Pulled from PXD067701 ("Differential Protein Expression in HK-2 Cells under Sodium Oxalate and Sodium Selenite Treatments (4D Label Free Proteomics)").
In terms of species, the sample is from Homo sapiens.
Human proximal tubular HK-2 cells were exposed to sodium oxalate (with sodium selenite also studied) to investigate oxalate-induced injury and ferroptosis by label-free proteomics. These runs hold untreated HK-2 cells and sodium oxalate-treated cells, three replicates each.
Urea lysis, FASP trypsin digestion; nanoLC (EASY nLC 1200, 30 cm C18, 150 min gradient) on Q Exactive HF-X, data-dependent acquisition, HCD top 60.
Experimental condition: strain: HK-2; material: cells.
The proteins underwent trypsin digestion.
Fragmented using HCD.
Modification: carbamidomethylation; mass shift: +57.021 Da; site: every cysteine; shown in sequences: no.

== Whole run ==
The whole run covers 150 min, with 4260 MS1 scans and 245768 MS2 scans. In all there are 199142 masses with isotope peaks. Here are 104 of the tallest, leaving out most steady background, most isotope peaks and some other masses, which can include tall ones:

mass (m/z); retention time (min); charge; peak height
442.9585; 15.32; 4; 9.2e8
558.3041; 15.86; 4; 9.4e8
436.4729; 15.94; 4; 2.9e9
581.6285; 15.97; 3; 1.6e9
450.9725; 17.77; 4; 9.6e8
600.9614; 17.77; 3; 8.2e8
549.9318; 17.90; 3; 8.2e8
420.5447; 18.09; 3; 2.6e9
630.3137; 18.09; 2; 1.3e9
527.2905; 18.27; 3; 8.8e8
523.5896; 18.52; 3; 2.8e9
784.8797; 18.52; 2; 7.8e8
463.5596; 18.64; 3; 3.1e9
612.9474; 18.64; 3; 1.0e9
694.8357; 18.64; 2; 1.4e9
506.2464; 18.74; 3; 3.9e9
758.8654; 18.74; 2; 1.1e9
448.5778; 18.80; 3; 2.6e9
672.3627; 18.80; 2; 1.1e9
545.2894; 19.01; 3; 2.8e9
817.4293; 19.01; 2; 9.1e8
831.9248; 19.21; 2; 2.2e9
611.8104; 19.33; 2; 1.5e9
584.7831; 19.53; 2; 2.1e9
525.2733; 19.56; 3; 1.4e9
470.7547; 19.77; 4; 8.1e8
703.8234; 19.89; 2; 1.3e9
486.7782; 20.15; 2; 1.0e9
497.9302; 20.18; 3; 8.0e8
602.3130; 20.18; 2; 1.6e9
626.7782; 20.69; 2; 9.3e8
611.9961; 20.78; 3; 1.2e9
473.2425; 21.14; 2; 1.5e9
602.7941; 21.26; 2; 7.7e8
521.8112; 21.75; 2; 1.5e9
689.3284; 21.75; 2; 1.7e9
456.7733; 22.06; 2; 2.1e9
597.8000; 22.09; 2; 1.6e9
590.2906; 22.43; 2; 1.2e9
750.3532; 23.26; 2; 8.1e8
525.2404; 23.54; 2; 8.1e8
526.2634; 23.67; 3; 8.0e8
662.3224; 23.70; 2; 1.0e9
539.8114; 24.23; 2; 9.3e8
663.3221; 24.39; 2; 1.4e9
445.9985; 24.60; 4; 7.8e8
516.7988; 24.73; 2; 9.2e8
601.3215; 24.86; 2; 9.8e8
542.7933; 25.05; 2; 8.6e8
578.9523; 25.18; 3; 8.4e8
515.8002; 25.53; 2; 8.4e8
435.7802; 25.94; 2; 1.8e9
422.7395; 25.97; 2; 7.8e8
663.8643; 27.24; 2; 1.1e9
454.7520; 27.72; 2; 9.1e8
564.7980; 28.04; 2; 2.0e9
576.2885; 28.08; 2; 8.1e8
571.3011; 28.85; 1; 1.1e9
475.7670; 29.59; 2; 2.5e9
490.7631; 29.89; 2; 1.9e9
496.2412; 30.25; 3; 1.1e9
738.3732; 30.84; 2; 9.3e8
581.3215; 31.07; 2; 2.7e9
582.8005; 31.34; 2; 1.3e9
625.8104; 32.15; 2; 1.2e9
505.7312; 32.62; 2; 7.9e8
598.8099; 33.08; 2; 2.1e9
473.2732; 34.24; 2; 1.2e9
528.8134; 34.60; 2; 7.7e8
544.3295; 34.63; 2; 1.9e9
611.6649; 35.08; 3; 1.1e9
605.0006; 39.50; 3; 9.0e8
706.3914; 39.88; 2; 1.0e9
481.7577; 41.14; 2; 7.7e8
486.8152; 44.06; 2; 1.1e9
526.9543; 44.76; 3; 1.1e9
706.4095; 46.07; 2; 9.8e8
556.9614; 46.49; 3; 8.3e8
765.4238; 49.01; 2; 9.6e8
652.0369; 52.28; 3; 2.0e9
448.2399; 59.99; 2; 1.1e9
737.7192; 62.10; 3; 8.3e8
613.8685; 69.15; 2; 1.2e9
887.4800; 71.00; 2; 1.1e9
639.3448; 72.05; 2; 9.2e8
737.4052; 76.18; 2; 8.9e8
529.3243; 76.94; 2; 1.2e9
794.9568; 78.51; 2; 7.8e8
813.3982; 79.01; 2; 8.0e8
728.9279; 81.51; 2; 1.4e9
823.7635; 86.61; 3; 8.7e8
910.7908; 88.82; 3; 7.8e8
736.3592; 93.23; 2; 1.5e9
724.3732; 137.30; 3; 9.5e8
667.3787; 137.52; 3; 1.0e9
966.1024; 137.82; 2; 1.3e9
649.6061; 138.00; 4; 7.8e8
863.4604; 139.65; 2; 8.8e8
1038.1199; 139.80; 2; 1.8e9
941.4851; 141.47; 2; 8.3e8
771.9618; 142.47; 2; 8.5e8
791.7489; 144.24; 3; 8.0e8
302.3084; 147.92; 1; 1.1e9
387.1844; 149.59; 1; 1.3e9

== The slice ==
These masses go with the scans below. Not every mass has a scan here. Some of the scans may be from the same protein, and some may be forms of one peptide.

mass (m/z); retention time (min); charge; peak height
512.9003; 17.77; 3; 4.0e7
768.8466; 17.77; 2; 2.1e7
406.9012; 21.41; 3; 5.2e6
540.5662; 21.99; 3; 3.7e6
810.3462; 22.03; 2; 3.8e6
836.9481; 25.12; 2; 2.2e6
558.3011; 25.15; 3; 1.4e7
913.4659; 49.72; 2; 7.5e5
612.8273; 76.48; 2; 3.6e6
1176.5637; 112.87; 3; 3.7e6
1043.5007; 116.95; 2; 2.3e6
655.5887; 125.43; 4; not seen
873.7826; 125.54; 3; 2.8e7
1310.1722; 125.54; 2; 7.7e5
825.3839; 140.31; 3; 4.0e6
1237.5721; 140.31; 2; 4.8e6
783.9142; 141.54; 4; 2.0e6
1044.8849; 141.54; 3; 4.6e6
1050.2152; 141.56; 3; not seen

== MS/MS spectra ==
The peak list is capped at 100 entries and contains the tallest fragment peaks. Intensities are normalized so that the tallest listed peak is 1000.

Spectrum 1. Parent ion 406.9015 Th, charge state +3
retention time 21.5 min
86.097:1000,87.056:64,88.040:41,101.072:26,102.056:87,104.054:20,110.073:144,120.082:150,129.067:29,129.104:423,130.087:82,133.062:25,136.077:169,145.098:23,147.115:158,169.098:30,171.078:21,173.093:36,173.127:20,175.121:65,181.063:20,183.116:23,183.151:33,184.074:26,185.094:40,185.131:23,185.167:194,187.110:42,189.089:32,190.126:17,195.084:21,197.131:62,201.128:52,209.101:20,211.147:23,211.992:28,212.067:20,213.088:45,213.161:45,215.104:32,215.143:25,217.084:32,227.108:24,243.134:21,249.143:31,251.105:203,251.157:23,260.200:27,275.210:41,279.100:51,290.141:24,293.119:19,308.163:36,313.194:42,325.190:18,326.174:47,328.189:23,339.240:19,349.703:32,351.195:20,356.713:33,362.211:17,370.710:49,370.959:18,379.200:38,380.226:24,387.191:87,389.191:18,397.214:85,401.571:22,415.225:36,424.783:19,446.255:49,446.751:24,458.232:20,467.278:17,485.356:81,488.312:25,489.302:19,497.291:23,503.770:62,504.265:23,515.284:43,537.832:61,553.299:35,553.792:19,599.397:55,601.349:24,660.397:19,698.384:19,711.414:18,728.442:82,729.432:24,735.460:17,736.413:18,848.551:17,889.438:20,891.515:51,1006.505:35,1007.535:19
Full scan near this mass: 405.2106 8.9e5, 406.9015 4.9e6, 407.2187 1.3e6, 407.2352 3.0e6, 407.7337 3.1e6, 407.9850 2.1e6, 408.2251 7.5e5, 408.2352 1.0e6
Candidates: {"IVDYENPLKK": 0.98}
Labelled peaks:
| m/z | ion |
|---|---|
| 86.097 | immonium L/I |
| 87.056 | immonium N |
| 88.040 | immonium D |
| 102.056 | immonium E |
| 129.104 | y1-H2O |
| 130.087 | y1-NH3 |
| 136.077 | immonium Y |
| 147.115 | y1 |
| 185.167 | a2 |
| 213.161 | b2 |
| 275.210 | y2 |
| 325.190 | int NPL |
| 328.189 | b3 |
| 339.240 | int PLK |
| 446.255 | y7(2+) |
| 485.356 | y4 |
| 503.770 | y8(2+) |
| 553.299 | y9(2+) |
| 599.397 | y5 |
| 711.414 | y6-NH3 |
| 728.442 | y6 |
| 891.515 | y7 |

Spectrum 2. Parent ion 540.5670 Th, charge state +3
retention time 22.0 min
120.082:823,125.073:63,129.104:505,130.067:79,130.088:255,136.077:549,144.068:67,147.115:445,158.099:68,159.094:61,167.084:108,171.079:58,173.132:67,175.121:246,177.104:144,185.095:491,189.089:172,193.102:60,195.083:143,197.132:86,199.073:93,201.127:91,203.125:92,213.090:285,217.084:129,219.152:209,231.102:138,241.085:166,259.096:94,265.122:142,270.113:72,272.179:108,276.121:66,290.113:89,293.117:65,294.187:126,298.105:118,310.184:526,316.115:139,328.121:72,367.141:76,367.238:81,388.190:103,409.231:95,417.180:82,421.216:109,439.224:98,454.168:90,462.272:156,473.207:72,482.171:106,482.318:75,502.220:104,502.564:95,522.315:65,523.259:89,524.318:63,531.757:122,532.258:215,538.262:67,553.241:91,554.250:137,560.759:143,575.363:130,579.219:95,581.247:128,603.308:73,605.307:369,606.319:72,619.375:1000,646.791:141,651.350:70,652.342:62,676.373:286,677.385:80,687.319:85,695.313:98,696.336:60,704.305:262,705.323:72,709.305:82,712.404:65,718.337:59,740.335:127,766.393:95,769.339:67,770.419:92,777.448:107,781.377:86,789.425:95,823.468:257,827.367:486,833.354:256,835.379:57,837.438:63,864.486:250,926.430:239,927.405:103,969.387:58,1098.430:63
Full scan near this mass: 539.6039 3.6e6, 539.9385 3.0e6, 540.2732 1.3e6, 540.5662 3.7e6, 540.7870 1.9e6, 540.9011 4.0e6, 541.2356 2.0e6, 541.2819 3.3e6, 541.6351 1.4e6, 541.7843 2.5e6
Candidates: {"DPDGDGHVSWDEYK": 0.99}
Labelled peaks:
| m/z | ion |
|---|---|
| 129.104 | y1-H2O |
| 130.088 | y1-NH3 |
| 136.077 | immonium Y |
| 147.115 | y1 |
| 159.094 | immonium W |
| 185.095 | a2 |
| 213.090 | b2 |
| 270.113 | int PDG |
| 310.184 | y2 |
| 328.121 | b3 |
| 367.141 | int GDGH |
| 421.216 | y3-H2O |
| 439.224 | y3 |
| 502.220 | y13(3+) |
| 532.258 | y8(2+) |
| 554.250 | y4 |
| 560.759 | y9(2+) |
| 579.219 | int PDGDGH |
| 646.791 | y11(2+) |
| 704.305 | y12(2+) |
| 740.335 | y5 |
| 827.367 | y6 |
| 926.430 | y7 |

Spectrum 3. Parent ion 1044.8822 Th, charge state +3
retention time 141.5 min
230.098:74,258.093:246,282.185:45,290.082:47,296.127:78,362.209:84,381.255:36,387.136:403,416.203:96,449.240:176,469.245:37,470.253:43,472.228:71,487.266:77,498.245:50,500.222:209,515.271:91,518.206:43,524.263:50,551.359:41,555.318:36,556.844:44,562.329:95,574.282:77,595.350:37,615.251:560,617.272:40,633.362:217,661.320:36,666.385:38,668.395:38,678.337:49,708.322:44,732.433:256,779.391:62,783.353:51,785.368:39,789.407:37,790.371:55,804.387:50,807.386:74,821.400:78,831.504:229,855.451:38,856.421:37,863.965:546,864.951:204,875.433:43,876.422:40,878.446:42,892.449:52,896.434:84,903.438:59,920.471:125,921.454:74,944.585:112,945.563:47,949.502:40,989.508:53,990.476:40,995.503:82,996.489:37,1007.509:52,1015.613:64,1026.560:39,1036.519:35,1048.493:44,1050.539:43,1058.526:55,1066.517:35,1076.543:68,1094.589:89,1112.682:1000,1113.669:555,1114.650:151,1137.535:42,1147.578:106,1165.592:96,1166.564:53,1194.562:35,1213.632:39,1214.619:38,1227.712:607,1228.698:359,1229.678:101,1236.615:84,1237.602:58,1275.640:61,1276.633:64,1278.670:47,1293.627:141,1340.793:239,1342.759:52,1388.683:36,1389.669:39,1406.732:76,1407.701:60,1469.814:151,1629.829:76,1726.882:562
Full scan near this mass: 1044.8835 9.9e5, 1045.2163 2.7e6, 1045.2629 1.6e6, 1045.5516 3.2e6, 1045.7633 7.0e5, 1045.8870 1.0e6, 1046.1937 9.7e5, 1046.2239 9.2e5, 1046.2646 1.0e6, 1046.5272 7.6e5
Candidates: {"VAMNVYELSSAAGLPCEIDPALVVALSSQK": 0.99}
Labelled peaks:
| m/z | ion |
|---|---|
| 230.098 | int PC-CO |
| 258.093 | int PC |
| 282.185 | int PAL |
| 290.082 | int CE |
| 362.209 | y3 |
| 381.255 | int PALV |
| 387.136 | int PCE |
| 416.203 | b4 |
| 449.240 | y4 |
| 498.245 | b5-NH3 |
| 500.222 | int LPCE |
| 515.271 | b5 |
| 551.359 | int PALVVA |
| 556.844 | y11(2+) |
| 562.329 | y5 |
| 615.251 | int PCEID |
| 633.362 | y6 |
| 661.320 | b6-NH3 |
| 678.337 | b6 |
| 732.433 | y7 |
| 807.386 | b7 |
| 831.504 | y8 |
| 855.451 | y16-NH3(2+) |
| 863.965 | y16(2+) |
| 903.438 | b8-NH3 |
| 920.471 | b8 |
| 944.585 | y9 |
| 990.476 | b9-NH3 |
| 1007.509 | b9 |
| 1015.613 | y10 |
| 1112.682 | y11 |
| 1147.578 | b11-H2O |
| 1165.592 | b11 |
| 1227.712 | y12 |
| 1236.615 | b12 |
| 1275.640 | b13-H2O |
| 1276.633 | b13-H2O M+1 |
| 1293.627 | b13 |
| 1340.793 | y13 |
| 1388.683 | b14-H2O |
| 1389.669 | b14-NH3 |
| 1406.732 | b14 |
| 1407.701 | y27-NH3(2+) |
| 1469.814 | y14 |

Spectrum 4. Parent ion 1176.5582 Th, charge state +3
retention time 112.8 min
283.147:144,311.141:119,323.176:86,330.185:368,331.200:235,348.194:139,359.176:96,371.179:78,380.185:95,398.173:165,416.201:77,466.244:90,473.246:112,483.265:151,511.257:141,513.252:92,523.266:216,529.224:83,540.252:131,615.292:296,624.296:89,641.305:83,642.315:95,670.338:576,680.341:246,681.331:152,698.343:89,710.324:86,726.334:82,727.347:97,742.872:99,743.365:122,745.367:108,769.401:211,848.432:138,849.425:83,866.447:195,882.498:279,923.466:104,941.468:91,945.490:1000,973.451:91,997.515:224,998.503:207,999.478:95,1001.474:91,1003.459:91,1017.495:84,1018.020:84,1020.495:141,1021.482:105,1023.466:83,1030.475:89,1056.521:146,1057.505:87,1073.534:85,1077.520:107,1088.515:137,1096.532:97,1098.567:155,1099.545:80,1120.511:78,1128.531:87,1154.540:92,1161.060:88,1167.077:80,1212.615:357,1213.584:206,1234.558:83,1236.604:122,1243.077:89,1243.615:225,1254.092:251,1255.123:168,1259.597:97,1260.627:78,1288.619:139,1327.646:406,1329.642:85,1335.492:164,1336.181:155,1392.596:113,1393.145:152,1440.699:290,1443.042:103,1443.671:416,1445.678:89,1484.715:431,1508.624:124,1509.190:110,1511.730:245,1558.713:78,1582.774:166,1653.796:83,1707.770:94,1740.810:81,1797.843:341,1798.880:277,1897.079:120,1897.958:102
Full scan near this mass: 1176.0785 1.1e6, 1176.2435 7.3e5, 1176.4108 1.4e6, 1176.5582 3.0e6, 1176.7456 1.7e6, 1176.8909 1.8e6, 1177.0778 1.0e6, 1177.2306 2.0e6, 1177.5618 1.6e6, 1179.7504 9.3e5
Candidates: {"ISFYMTN(deam)YGEEGTHVGSAAALDNTDLVFGQYR": 0.95}
Labelled peaks:
| m/z | ion |
|---|---|
| 330.185 | b3-H2O |
| 348.194 | b3 |
| 398.173 | int SFY |
| 466.244 | y3 |
| 483.265 | a4 |
| 511.257 | b4 |
| 523.266 | y4 |
| 624.296 | b5-H2O |
| 670.338 | y5 |
| 769.401 | y6 |
| 882.498 | y7 |
| 997.515 | y8 |
| 1017.495 | y19(2+) |
| 1096.532 | y21(2+) |
| 1098.567 | y9 |
| 1161.060 | y22(2+) |
| 1212.615 | y10 |
| 1254.092 | y24(2+) |
| 1327.646 | y11 |
| 1393.145 | y26(2+) |
| 1440.699 | y12 |
| 1443.671 | y27(2+) |
| 1509.190 | y28(2+) |
| 1511.730 | y13 |
| 1582.774 | y14 |
| 1653.796 | y15 |
| 1707.770 | y31(2+) |
| 1797.843 | y17 |

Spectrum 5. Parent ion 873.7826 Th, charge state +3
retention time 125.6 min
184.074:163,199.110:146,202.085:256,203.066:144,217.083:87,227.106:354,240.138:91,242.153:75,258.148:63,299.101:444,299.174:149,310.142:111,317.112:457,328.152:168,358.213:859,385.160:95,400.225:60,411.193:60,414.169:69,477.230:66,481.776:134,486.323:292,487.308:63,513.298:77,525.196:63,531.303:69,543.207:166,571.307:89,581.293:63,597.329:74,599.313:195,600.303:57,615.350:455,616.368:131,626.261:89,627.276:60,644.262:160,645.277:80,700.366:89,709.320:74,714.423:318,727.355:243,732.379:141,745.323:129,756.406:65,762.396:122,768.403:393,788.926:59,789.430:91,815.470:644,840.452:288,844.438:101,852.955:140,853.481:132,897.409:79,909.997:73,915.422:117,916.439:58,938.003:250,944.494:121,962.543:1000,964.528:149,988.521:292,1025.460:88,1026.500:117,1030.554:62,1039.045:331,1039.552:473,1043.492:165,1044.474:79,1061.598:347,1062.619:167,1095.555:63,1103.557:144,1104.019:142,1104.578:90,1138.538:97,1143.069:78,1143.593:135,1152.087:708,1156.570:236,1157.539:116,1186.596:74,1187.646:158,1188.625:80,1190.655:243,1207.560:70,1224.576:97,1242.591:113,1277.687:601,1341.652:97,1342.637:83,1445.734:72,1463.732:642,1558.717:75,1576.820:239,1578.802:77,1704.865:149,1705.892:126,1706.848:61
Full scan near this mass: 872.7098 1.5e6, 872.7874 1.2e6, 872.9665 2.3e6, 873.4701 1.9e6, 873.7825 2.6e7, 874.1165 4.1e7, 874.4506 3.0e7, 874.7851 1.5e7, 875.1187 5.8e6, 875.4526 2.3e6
Candidates: {"GGSDPETTGIQIWSEVFTVEKPGGK": 0.99}
Labelled peaks:
| m/z | ion |
|---|---|
| 184.074 | b3-H2O |
| 199.110 | int PE-CO |
| 202.085 | b3 |
| 203.066 | int SD |
| 217.083 | int SE |
| 227.106 | int PE |
| 240.138 | int EK-H2O |
| 242.153 | int IQ |
| 258.148 | int EK |
| 299.101 | b4-H2O |
| 299.174 | y6-H2O(2+) |
| 310.142 | int PET-H2O |
| 317.112 | b4 |
| 328.152 | int PET |
| 358.213 | y4 |
| 400.225 | int TGIQ |
| 414.169 | b5 |
| 481.776 | y9(2+) |
| 525.196 | b6-H2O |
| 531.303 | y10(2+) |
| 543.207 | b6 |
| 597.329 | y6-H2O |
| 615.350 | y6 |
| 644.262 | b7 |
| 714.423 | y7 |
| 732.379 | y13(2+) |
| 788.926 | y14(2+) |
| 789.430 | y14(2+) M+1 |
| 815.470 | y8 |
| 844.438 | y15-NH3(2+) |
| 852.955 | y15(2+) |
| 897.409 | b10-H2O |
| 915.422 | b10 |
| 938.003 | y17(2+) |
| 962.543 | y9 |
| 988.521 | y18(2+) |
| 1025.460 | b11-H2O |
| 1030.554 | y19-NH3(2+) |
| 1039.045 | y19(2+) |
| 1039.552 | y19(2+) M+1 |
| 1043.492 | b11 |
| 1061.598 | y10 |
| 1103.557 | y20(2+) |
| 1138.538 | b12-H2O |
| 1143.593 | y21-NH3(2+) |
| 1152.087 | y21(2+) |
| 1156.570 | b12 |
| 1190.655 | y11 |
| 1277.687 | y12 |
| 1342.637 | b13 |
| 1445.734 | y13-H2O |
| 1463.732 | y13 |
| 1558.717 | b15 |
| 1576.820 | y14 |
| 1704.865 | y15 |

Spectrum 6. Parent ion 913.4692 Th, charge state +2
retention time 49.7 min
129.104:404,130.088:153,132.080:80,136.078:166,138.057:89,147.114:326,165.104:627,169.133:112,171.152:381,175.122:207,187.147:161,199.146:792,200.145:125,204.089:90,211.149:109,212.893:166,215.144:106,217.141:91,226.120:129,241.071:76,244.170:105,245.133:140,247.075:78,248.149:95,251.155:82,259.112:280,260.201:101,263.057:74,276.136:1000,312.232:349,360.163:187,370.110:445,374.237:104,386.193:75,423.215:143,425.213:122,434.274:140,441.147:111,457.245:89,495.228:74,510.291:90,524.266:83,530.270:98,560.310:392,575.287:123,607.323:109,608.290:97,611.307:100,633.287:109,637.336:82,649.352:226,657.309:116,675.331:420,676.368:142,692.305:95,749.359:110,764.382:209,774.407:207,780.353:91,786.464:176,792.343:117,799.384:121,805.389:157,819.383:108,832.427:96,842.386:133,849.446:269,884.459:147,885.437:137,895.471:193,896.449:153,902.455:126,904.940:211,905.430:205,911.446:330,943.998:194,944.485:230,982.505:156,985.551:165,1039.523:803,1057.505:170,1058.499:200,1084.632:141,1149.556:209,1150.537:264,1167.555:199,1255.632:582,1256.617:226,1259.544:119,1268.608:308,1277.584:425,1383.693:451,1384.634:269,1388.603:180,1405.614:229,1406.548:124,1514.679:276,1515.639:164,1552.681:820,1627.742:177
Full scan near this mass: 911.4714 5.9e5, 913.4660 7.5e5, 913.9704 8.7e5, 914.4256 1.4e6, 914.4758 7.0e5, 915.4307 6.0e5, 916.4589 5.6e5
Candidates: {"VVLMDTQGAFDSQSTVK": 0.99}
Labelled peaks:
| m/z | ion |
|---|---|
| 129.104 | y1-H2O |
| 130.088 | y1-NH3 |
| 147.114 | y1 |
| 171.152 | a2 |
| 199.146 | b2 |
| 276.136 | int GAF |
| 312.232 | b3 |
| 575.287 | y11-H2O(2+) |
| 649.352 | y6 |
| 764.382 | y7 |
| 805.389 | y15-H2O(2+) |
| 904.940 | prec-NH3(2+) |
| 911.446 | y8 |
| 1039.523 | y10 |
| 1149.556 | y11-H2O |
| 1150.537 | y11-NH3 |
| 1167.555 | y11 |
| 1268.608 | y12 |
| 1514.679 | y14 |
| 1627.742 | y15 |

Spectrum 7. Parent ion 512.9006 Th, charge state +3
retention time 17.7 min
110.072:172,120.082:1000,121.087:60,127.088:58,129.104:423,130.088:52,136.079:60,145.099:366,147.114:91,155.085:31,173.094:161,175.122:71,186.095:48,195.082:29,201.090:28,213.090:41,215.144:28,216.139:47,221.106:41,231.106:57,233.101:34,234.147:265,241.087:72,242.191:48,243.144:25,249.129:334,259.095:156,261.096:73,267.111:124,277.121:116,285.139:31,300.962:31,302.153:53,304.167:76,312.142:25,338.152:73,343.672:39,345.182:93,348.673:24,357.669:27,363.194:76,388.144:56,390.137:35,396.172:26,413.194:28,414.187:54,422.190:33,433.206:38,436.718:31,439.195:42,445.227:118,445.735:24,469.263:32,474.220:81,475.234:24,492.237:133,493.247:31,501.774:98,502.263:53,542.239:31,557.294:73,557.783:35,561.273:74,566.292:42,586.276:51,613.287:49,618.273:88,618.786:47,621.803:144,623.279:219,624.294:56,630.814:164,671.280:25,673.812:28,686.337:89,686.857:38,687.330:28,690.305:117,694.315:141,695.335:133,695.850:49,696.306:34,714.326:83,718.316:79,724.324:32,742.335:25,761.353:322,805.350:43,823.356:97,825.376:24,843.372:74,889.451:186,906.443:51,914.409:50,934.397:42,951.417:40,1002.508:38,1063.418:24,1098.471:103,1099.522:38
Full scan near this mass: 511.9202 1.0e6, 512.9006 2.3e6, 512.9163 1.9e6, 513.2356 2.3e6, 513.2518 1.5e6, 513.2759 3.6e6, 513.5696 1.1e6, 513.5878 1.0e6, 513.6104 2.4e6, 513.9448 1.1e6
Candidates: {"TAEHFQEAMEESK": 0.99}
Labelled peaks:
| m/z | ion |
|---|---|
| 110.072 | immonium H |
| 120.082 | immonium F |
| 121.087 | immonium F M+1 |
| 129.104 | y1-H2O |
| 130.088 | y1-NH3 |
| 145.099 | a2 |
| 147.114 | y1 |
| 155.085 | b2-H2O |
| 173.094 | b2 |
| 201.090 | int AE |
| 216.139 | y2-H2O |
| 234.147 | y2 |
| 259.095 | int EE |
| 267.111 | int EH |
| 285.139 | int HF |
| 312.142 | y5(2+) |
| 338.152 | int AEH |
| 345.182 | y3-H2O |
| 357.669 | b6(2+) |
| 363.194 | y3 |
| 390.137 | int MEE |
| 413.194 | int HFQ |
| 422.190 | b7(2+) |
| 439.195 | b4 |
| 474.220 | y4-H2O |
| 492.237 | y4 |
| 542.239 | int EHFQ |
| 586.276 | b5 |
| 618.273 | y10(2+) |
| 623.279 | y5 |
| 686.337 | a6 |
| 694.315 | y6 |
| 696.306 | b6-H2O |
| 714.326 | b6 |
| 718.316 | y12(2+) |
| 805.350 | y7-H2O |
| 823.356 | y7 |
| 825.376 | b7-H2O |
| 843.372 | b7 |
| 914.409 | b8 |
| 934.397 | y8-NH3 |
| 951.417 | y8 |
| 1098.471 | y9 |

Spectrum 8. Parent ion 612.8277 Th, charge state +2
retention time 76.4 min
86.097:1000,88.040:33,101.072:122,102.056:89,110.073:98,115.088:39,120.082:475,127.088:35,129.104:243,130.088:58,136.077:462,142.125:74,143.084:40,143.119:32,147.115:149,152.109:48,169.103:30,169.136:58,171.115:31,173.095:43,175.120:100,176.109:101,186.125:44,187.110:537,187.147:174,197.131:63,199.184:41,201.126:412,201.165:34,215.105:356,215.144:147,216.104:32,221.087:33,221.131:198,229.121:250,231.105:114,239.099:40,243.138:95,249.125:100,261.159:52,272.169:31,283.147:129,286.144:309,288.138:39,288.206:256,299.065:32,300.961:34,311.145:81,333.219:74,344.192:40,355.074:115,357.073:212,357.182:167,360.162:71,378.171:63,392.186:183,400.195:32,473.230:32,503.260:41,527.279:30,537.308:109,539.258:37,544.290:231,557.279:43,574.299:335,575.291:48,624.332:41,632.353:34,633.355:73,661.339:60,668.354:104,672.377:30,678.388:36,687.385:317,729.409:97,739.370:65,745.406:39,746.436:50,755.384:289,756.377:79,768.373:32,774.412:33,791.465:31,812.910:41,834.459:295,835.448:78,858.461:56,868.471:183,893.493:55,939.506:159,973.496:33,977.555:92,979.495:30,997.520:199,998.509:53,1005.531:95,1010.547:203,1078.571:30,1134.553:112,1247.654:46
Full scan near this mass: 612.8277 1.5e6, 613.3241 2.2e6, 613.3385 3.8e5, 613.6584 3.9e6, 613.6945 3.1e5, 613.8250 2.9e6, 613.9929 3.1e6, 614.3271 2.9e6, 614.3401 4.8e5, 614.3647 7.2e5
Candidates: {"DVAALSMGFSVK": 0.99}
Labelled peaks:
| m/z | ion |
|---|---|
| 86.097 | immonium L/I |
| 88.040 | a1 |
| 120.082 | immonium F |
| 129.104 | y1-H2O |
| 130.088 | y1-NH3 |
| 147.115 | y1 |
| 187.110 | a2 |
| 215.105 | b2 |
| 286.144 | b3 |
| 333.219 | y3 |
| 357.182 | b4 |
| 537.308 | y5 |
| 668.354 | y6 |
| 755.384 | y7 |
| 868.471 | y8 |
| 939.506 | y9 |
| 1010.547 | y10 |

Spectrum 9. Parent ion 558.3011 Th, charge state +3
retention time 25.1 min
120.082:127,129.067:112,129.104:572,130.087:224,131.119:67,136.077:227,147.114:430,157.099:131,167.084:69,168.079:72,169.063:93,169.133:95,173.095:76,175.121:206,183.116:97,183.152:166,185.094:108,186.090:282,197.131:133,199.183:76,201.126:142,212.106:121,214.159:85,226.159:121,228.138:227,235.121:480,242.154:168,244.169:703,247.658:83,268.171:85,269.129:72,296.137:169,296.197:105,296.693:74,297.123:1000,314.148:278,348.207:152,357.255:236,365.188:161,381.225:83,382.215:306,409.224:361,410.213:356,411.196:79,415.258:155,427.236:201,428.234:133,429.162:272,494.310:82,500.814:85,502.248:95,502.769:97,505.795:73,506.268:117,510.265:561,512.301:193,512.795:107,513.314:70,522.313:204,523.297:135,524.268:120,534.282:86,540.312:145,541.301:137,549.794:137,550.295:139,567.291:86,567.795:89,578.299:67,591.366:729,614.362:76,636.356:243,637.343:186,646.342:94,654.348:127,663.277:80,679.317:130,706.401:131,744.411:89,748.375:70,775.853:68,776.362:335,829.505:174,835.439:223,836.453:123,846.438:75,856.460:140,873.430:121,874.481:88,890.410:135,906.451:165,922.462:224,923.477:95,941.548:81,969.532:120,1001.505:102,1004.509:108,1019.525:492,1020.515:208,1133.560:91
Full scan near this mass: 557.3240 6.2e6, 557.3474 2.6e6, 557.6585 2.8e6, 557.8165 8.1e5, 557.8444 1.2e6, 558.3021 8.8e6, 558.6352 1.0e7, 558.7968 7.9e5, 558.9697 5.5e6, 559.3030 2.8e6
Candidates: {"QGQIINPSEDPHLPK": 0.99}
Labelled peaks:
| m/z | ion |
|---|---|
| 129.104 | y1-H2O |
| 130.087 | y1-NH3 |
| 147.114 | y1 |
| 157.099 | int PS-CO |
| 167.084 | int PS-H2O |
| 168.079 | b2-H2O |
| 169.063 | b2-NH3 |
| 185.094 | int PS |
| 186.090 | b2 |
| 212.106 | int NP |
| 214.159 | int QI-CO |
| 226.159 | y2-H2O |
| 228.138 | int IN |
| 235.121 | int PH |
| 242.154 | int QI |
| 244.169 | y2 |
| 247.658 | y4(2+) |
| 296.137 | b3-H2O |
| 297.123 | b3-NH3 |
| 314.148 | b3 |
| 348.207 | int PHL |
| 357.255 | y3 |
| 409.224 | b4-H2O |
| 410.213 | b4-NH3 |
| 427.236 | b4 |
| 494.310 | y4 |
| 510.265 | y9(2+) |
| 522.313 | b5-H2O |
| 523.297 | b5-NH3 |
| 540.312 | b5 |
| 567.291 | y10(2+) |
| 567.795 | y10(2+) M+1 |
| 591.366 | y5 |
| 636.356 | b6-H2O |
| 637.343 | b6-NH3 |
| 654.348 | b6 |
| 663.277 | int PSEDPH |
| 706.401 | y6 |
| 744.411 | y13(2+) |
| 835.439 | y7 |
| 922.462 | y8 |
| 1001.505 | y9-H2O |
| 1019.525 | y9 |
| 1133.560 | y10 |

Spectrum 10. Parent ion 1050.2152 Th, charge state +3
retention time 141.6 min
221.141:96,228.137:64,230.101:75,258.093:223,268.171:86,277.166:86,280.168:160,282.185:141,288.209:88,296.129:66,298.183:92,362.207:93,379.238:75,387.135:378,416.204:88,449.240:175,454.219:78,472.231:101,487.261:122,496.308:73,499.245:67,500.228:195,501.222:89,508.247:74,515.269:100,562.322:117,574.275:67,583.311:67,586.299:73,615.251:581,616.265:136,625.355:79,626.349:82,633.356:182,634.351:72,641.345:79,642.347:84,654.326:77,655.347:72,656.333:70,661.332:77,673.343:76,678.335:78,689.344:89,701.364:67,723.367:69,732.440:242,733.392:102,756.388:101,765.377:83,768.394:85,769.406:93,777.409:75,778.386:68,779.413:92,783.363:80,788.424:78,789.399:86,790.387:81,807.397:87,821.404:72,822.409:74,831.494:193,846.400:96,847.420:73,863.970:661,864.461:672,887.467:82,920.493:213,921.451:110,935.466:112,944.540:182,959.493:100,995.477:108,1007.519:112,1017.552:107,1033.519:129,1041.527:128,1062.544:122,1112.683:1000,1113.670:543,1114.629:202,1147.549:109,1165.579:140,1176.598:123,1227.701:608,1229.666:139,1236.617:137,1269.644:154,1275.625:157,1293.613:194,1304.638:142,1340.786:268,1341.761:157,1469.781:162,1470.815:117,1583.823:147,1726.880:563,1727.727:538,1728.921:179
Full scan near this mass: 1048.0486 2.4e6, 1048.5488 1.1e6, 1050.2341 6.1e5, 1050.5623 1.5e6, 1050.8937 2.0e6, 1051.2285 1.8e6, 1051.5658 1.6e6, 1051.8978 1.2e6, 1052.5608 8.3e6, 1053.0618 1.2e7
Compared with scan 3, this peptide measures about 16.00 Da heavier. Recurring here: that scan's y4, y5, y6, y7, y8, y11, y12 and y13.
Candidates: {"VAMNVYELSSAAGLP(ox)CEIDPALVVALSSQK": 0.85, "VAM(ox)NVYELSSAAGLPCEIDPALVVALSSQK": 0.05}
The doubt is over which residue is modified.
Labelled peaks (best match):
| m/z | ion |
|---|---|
| 282.185 | int PAL |
| 362.207 | y3 |
| 416.204 | b4 |
| 449.240 | y4 |
| 515.269 | b5 |
| 562.322 | y5 |
| 633.356 | y6 |
| 678.335 | b6 |
| 732.440 | y7 |
| 831.494 | y8 |
| 1062.544 | y21-H2O(2+) |
| 1112.683 | y11 |
| 1147.549 | b11-H2O |
| 1165.579 | b11 |
| 1227.701 | y12 |
| 1236.617 | b12 |
| 1275.625 | b13-H2O |
| 1293.613 | b13 |
| 1340.786 | y13 |

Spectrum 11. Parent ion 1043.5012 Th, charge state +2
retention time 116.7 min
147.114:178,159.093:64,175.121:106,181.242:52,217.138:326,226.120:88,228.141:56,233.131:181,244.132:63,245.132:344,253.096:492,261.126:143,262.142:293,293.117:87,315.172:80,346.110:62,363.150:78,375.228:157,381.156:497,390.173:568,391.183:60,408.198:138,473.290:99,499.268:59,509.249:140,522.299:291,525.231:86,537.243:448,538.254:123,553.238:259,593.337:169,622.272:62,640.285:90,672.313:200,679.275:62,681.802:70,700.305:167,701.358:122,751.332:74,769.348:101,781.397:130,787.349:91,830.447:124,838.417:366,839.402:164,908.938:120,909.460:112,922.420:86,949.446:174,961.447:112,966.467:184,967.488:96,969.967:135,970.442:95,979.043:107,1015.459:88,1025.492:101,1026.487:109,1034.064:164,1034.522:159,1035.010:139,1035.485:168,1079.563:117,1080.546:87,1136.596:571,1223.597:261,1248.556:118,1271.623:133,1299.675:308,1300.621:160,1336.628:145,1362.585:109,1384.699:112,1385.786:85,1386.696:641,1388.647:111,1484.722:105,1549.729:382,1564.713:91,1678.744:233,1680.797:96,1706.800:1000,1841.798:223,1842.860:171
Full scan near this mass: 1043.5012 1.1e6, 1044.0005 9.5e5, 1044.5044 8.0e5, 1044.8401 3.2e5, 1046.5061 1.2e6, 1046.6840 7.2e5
Candidates: {"FPYEYSYGLQGGMAFLDK": 0.99}
Labelled peaks:
| m/z | ion |
|---|---|
| 147.114 | y1 |
| 217.138 | a2 |
| 244.132 | y2-H2O |
| 245.132 | b2 |
| 262.142 | y2 |
| 375.228 | y3 |
| 390.173 | int PYE |
| 408.198 | b3 |
| 509.249 | a4 |
| 522.299 | y4 |
| 537.243 | b4 |
| 553.238 | int PYEY |
| 593.337 | y5 |
| 672.313 | a5 |
| 700.305 | b5 |
| 781.397 | y7 |
| 787.349 | b6 |
| 838.417 | y8 |
| 949.446 | y9-NH3 |
| 961.447 | y17-NH3(2+) |
| 966.467 | y9 |
| 969.967 | y17(2+) |
| 1079.563 | y10 |
| 1136.596 | y11 |
| 1248.556 | b10 |
| 1299.675 | y12 |
| 1362.585 | b12 |
| 1386.696 | y13 |
| 1549.729 | y14 |
| 1564.713 | b14 |

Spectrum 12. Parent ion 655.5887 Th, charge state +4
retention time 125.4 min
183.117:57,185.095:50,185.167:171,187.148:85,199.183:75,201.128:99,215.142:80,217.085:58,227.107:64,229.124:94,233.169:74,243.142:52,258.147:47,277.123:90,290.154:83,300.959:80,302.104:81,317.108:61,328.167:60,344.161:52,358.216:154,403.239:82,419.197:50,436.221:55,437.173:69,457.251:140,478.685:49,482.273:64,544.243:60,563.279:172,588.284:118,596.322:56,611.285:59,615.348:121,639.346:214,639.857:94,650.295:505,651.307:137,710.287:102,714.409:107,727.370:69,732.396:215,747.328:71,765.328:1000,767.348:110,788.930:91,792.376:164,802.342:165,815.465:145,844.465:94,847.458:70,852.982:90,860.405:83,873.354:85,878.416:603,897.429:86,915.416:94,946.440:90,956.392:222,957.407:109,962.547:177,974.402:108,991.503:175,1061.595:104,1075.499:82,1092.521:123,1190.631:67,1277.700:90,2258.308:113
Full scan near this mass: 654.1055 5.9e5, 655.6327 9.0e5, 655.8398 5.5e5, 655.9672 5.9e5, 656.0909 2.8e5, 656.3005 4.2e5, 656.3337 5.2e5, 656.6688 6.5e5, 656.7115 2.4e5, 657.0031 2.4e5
The same neutral mass as scan 5, at another charge and at about the same time. Recurring here: scan 5's b10, y6, y7, y8, y9, y10, y11 and y14(2+).
Candidates: {"GGSDPETTGIQIWSEVFTVEKPGGK": 0.90}
Labelled peaks:
| m/z | ion |
|---|---|
| 317.108 | b4 |
| 615.348 | y6 |
| 639.346 | y12(2+) |
| 714.409 | y7 |
| 788.930 | y14(2+) |
| 815.465 | y8 |
| 915.416 | b10 |
| 962.547 | y9 |
| 1061.595 | y10 |
| 1190.631 | y11 |

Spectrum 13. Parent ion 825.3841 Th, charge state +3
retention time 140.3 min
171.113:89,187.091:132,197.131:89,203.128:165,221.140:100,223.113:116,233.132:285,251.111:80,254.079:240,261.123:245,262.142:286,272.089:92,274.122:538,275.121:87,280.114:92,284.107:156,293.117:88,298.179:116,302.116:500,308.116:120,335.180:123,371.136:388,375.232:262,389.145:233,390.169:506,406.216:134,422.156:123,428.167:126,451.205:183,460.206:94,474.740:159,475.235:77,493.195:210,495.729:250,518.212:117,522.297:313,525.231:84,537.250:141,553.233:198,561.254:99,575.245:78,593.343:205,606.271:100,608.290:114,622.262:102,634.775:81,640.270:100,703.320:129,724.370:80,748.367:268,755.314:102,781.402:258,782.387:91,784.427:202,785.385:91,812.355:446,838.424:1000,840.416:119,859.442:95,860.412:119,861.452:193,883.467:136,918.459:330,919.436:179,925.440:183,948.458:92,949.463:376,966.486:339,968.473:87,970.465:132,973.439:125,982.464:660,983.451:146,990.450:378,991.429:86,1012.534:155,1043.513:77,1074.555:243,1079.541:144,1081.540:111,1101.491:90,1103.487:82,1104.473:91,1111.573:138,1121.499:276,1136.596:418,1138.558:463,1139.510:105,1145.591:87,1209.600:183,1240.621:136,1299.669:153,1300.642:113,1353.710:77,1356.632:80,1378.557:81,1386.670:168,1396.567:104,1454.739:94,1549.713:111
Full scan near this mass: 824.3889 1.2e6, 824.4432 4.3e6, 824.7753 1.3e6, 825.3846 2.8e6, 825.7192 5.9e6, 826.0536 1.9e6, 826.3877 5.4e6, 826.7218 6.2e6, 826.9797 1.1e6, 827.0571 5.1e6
Relative to scan 11, this peptide measures about 388.14 Da heavier. Recurring here: scan 11's y7, y8, y9, y10, y11, y12, y13 and y14.
Candidates: {"DWSFPYEYSYGLQGGMAFLDK": 0.99}
Labelled peaks:
| m/z | ion |
|---|---|
| 262.142 | y2 |
| 274.122 | a2 |
| 284.107 | b2-H2O |
| 302.116 | b2 |
| 371.136 | b3-H2O |
| 375.232 | y3 |
| 389.145 | b3 |
| 390.169 | int PYE |
| 474.740 | y9-H2O(2+) |
| 475.235 | y9-NH3(2+) |
| 518.212 | b4-H2O |
| 522.297 | y4 |
| 553.233 | int PYEY |
| 593.343 | y5 |
| 640.270 | int PYEYS |
| 724.370 | y6 |
| 781.402 | y7 |
| 838.424 | y8 |
| 948.458 | y9-H2O |
| 949.463 | y9-NH3 |
| 966.486 | y9 |
| 1043.513 | y18(2+) |
| 1079.541 | y10 |
| 1136.596 | y11 |
| 1299.669 | y12 |
| 1386.670 | y13 |
| 1549.713 | y14 |

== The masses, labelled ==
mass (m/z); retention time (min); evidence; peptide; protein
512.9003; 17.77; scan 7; TAEHFQEAMEESK; SDF4
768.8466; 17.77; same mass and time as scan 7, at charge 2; TAEHFQEAMEESK; SDF4
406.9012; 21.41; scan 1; IVDYENPLKK; NCKAP1
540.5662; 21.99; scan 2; DPDGDGHVSWDEYK; SDF4
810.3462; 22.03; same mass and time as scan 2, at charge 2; DPDGDGHVSWDEYK; SDF4
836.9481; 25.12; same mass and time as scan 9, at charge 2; QGQIINPSEDPHLPK; BCKDHA
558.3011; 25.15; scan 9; QGQIINPSEDPHLPK; BCKDHA
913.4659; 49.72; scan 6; VVLMDTQGAFDSQSTVK; ATL3
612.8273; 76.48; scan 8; DVAALSMGFSVK; ATP6AP2
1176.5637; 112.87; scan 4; ISFYMTN(deam)YGEEGTHVGSAAALDNTDLVFGQYR; BCKDHA
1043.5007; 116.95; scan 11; FPYEYSYGLQGGMAFLDK; ATL3
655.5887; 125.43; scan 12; GGSDPETTGIQIWSEVFTVEKPGGK; ATL3
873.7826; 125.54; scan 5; GGSDPETTGIQIWSEVFTVEKPGGK; ATL3
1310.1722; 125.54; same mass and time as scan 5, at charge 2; GGSDPETTGIQIWSEVFTVEKPGGK; ATL3
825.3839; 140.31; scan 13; DWSFPYEYSYGLQGGMAFLDK; ATL3
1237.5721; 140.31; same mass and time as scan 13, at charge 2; DWSFPYEYSYGLQGGMAFLDK; ATL3
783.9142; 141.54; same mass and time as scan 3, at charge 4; VAMNVYELSSAAGLPCEIDPALVVALSSQK; NCKAP1
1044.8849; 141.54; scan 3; VAMNVYELSSAAGLPCEIDPALVVALSSQK; NCKAP1
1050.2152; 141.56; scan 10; VAMNVYELSSAAGLP(ox)CEIDPALVVALSSQK (site uncertain); NCKAP1

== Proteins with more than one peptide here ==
- Scans 1, 3 and 10: 2 peptides of Nck-associated protein 1 (NCKAP1, Q9Y2A7). These scans cover residues 182-191 and 954-983 of its 1128 residues.
- Scans 2 and 7: 2 peptides of 45 kDa calcium-binding protein (SDF4, Q9BRK5). These scans cover residues 131-143 and 150-163 of its 362 residues.
- Scans 4 and 9: 2 peptides of 2-oxoisovalerate dehydrogenase subunit alpha, mitochondrial (BCKDHA, P12694). These scans cover residues 85-99 and 128-159 of its 445 residues.
- Scans 5, 6, 11, 12 and 13: 4 peptides of Atlastin-3 (ATL3, Q6DD88). These scans cover residues 110-134, 138-154 and 214-234 of its 541 residues.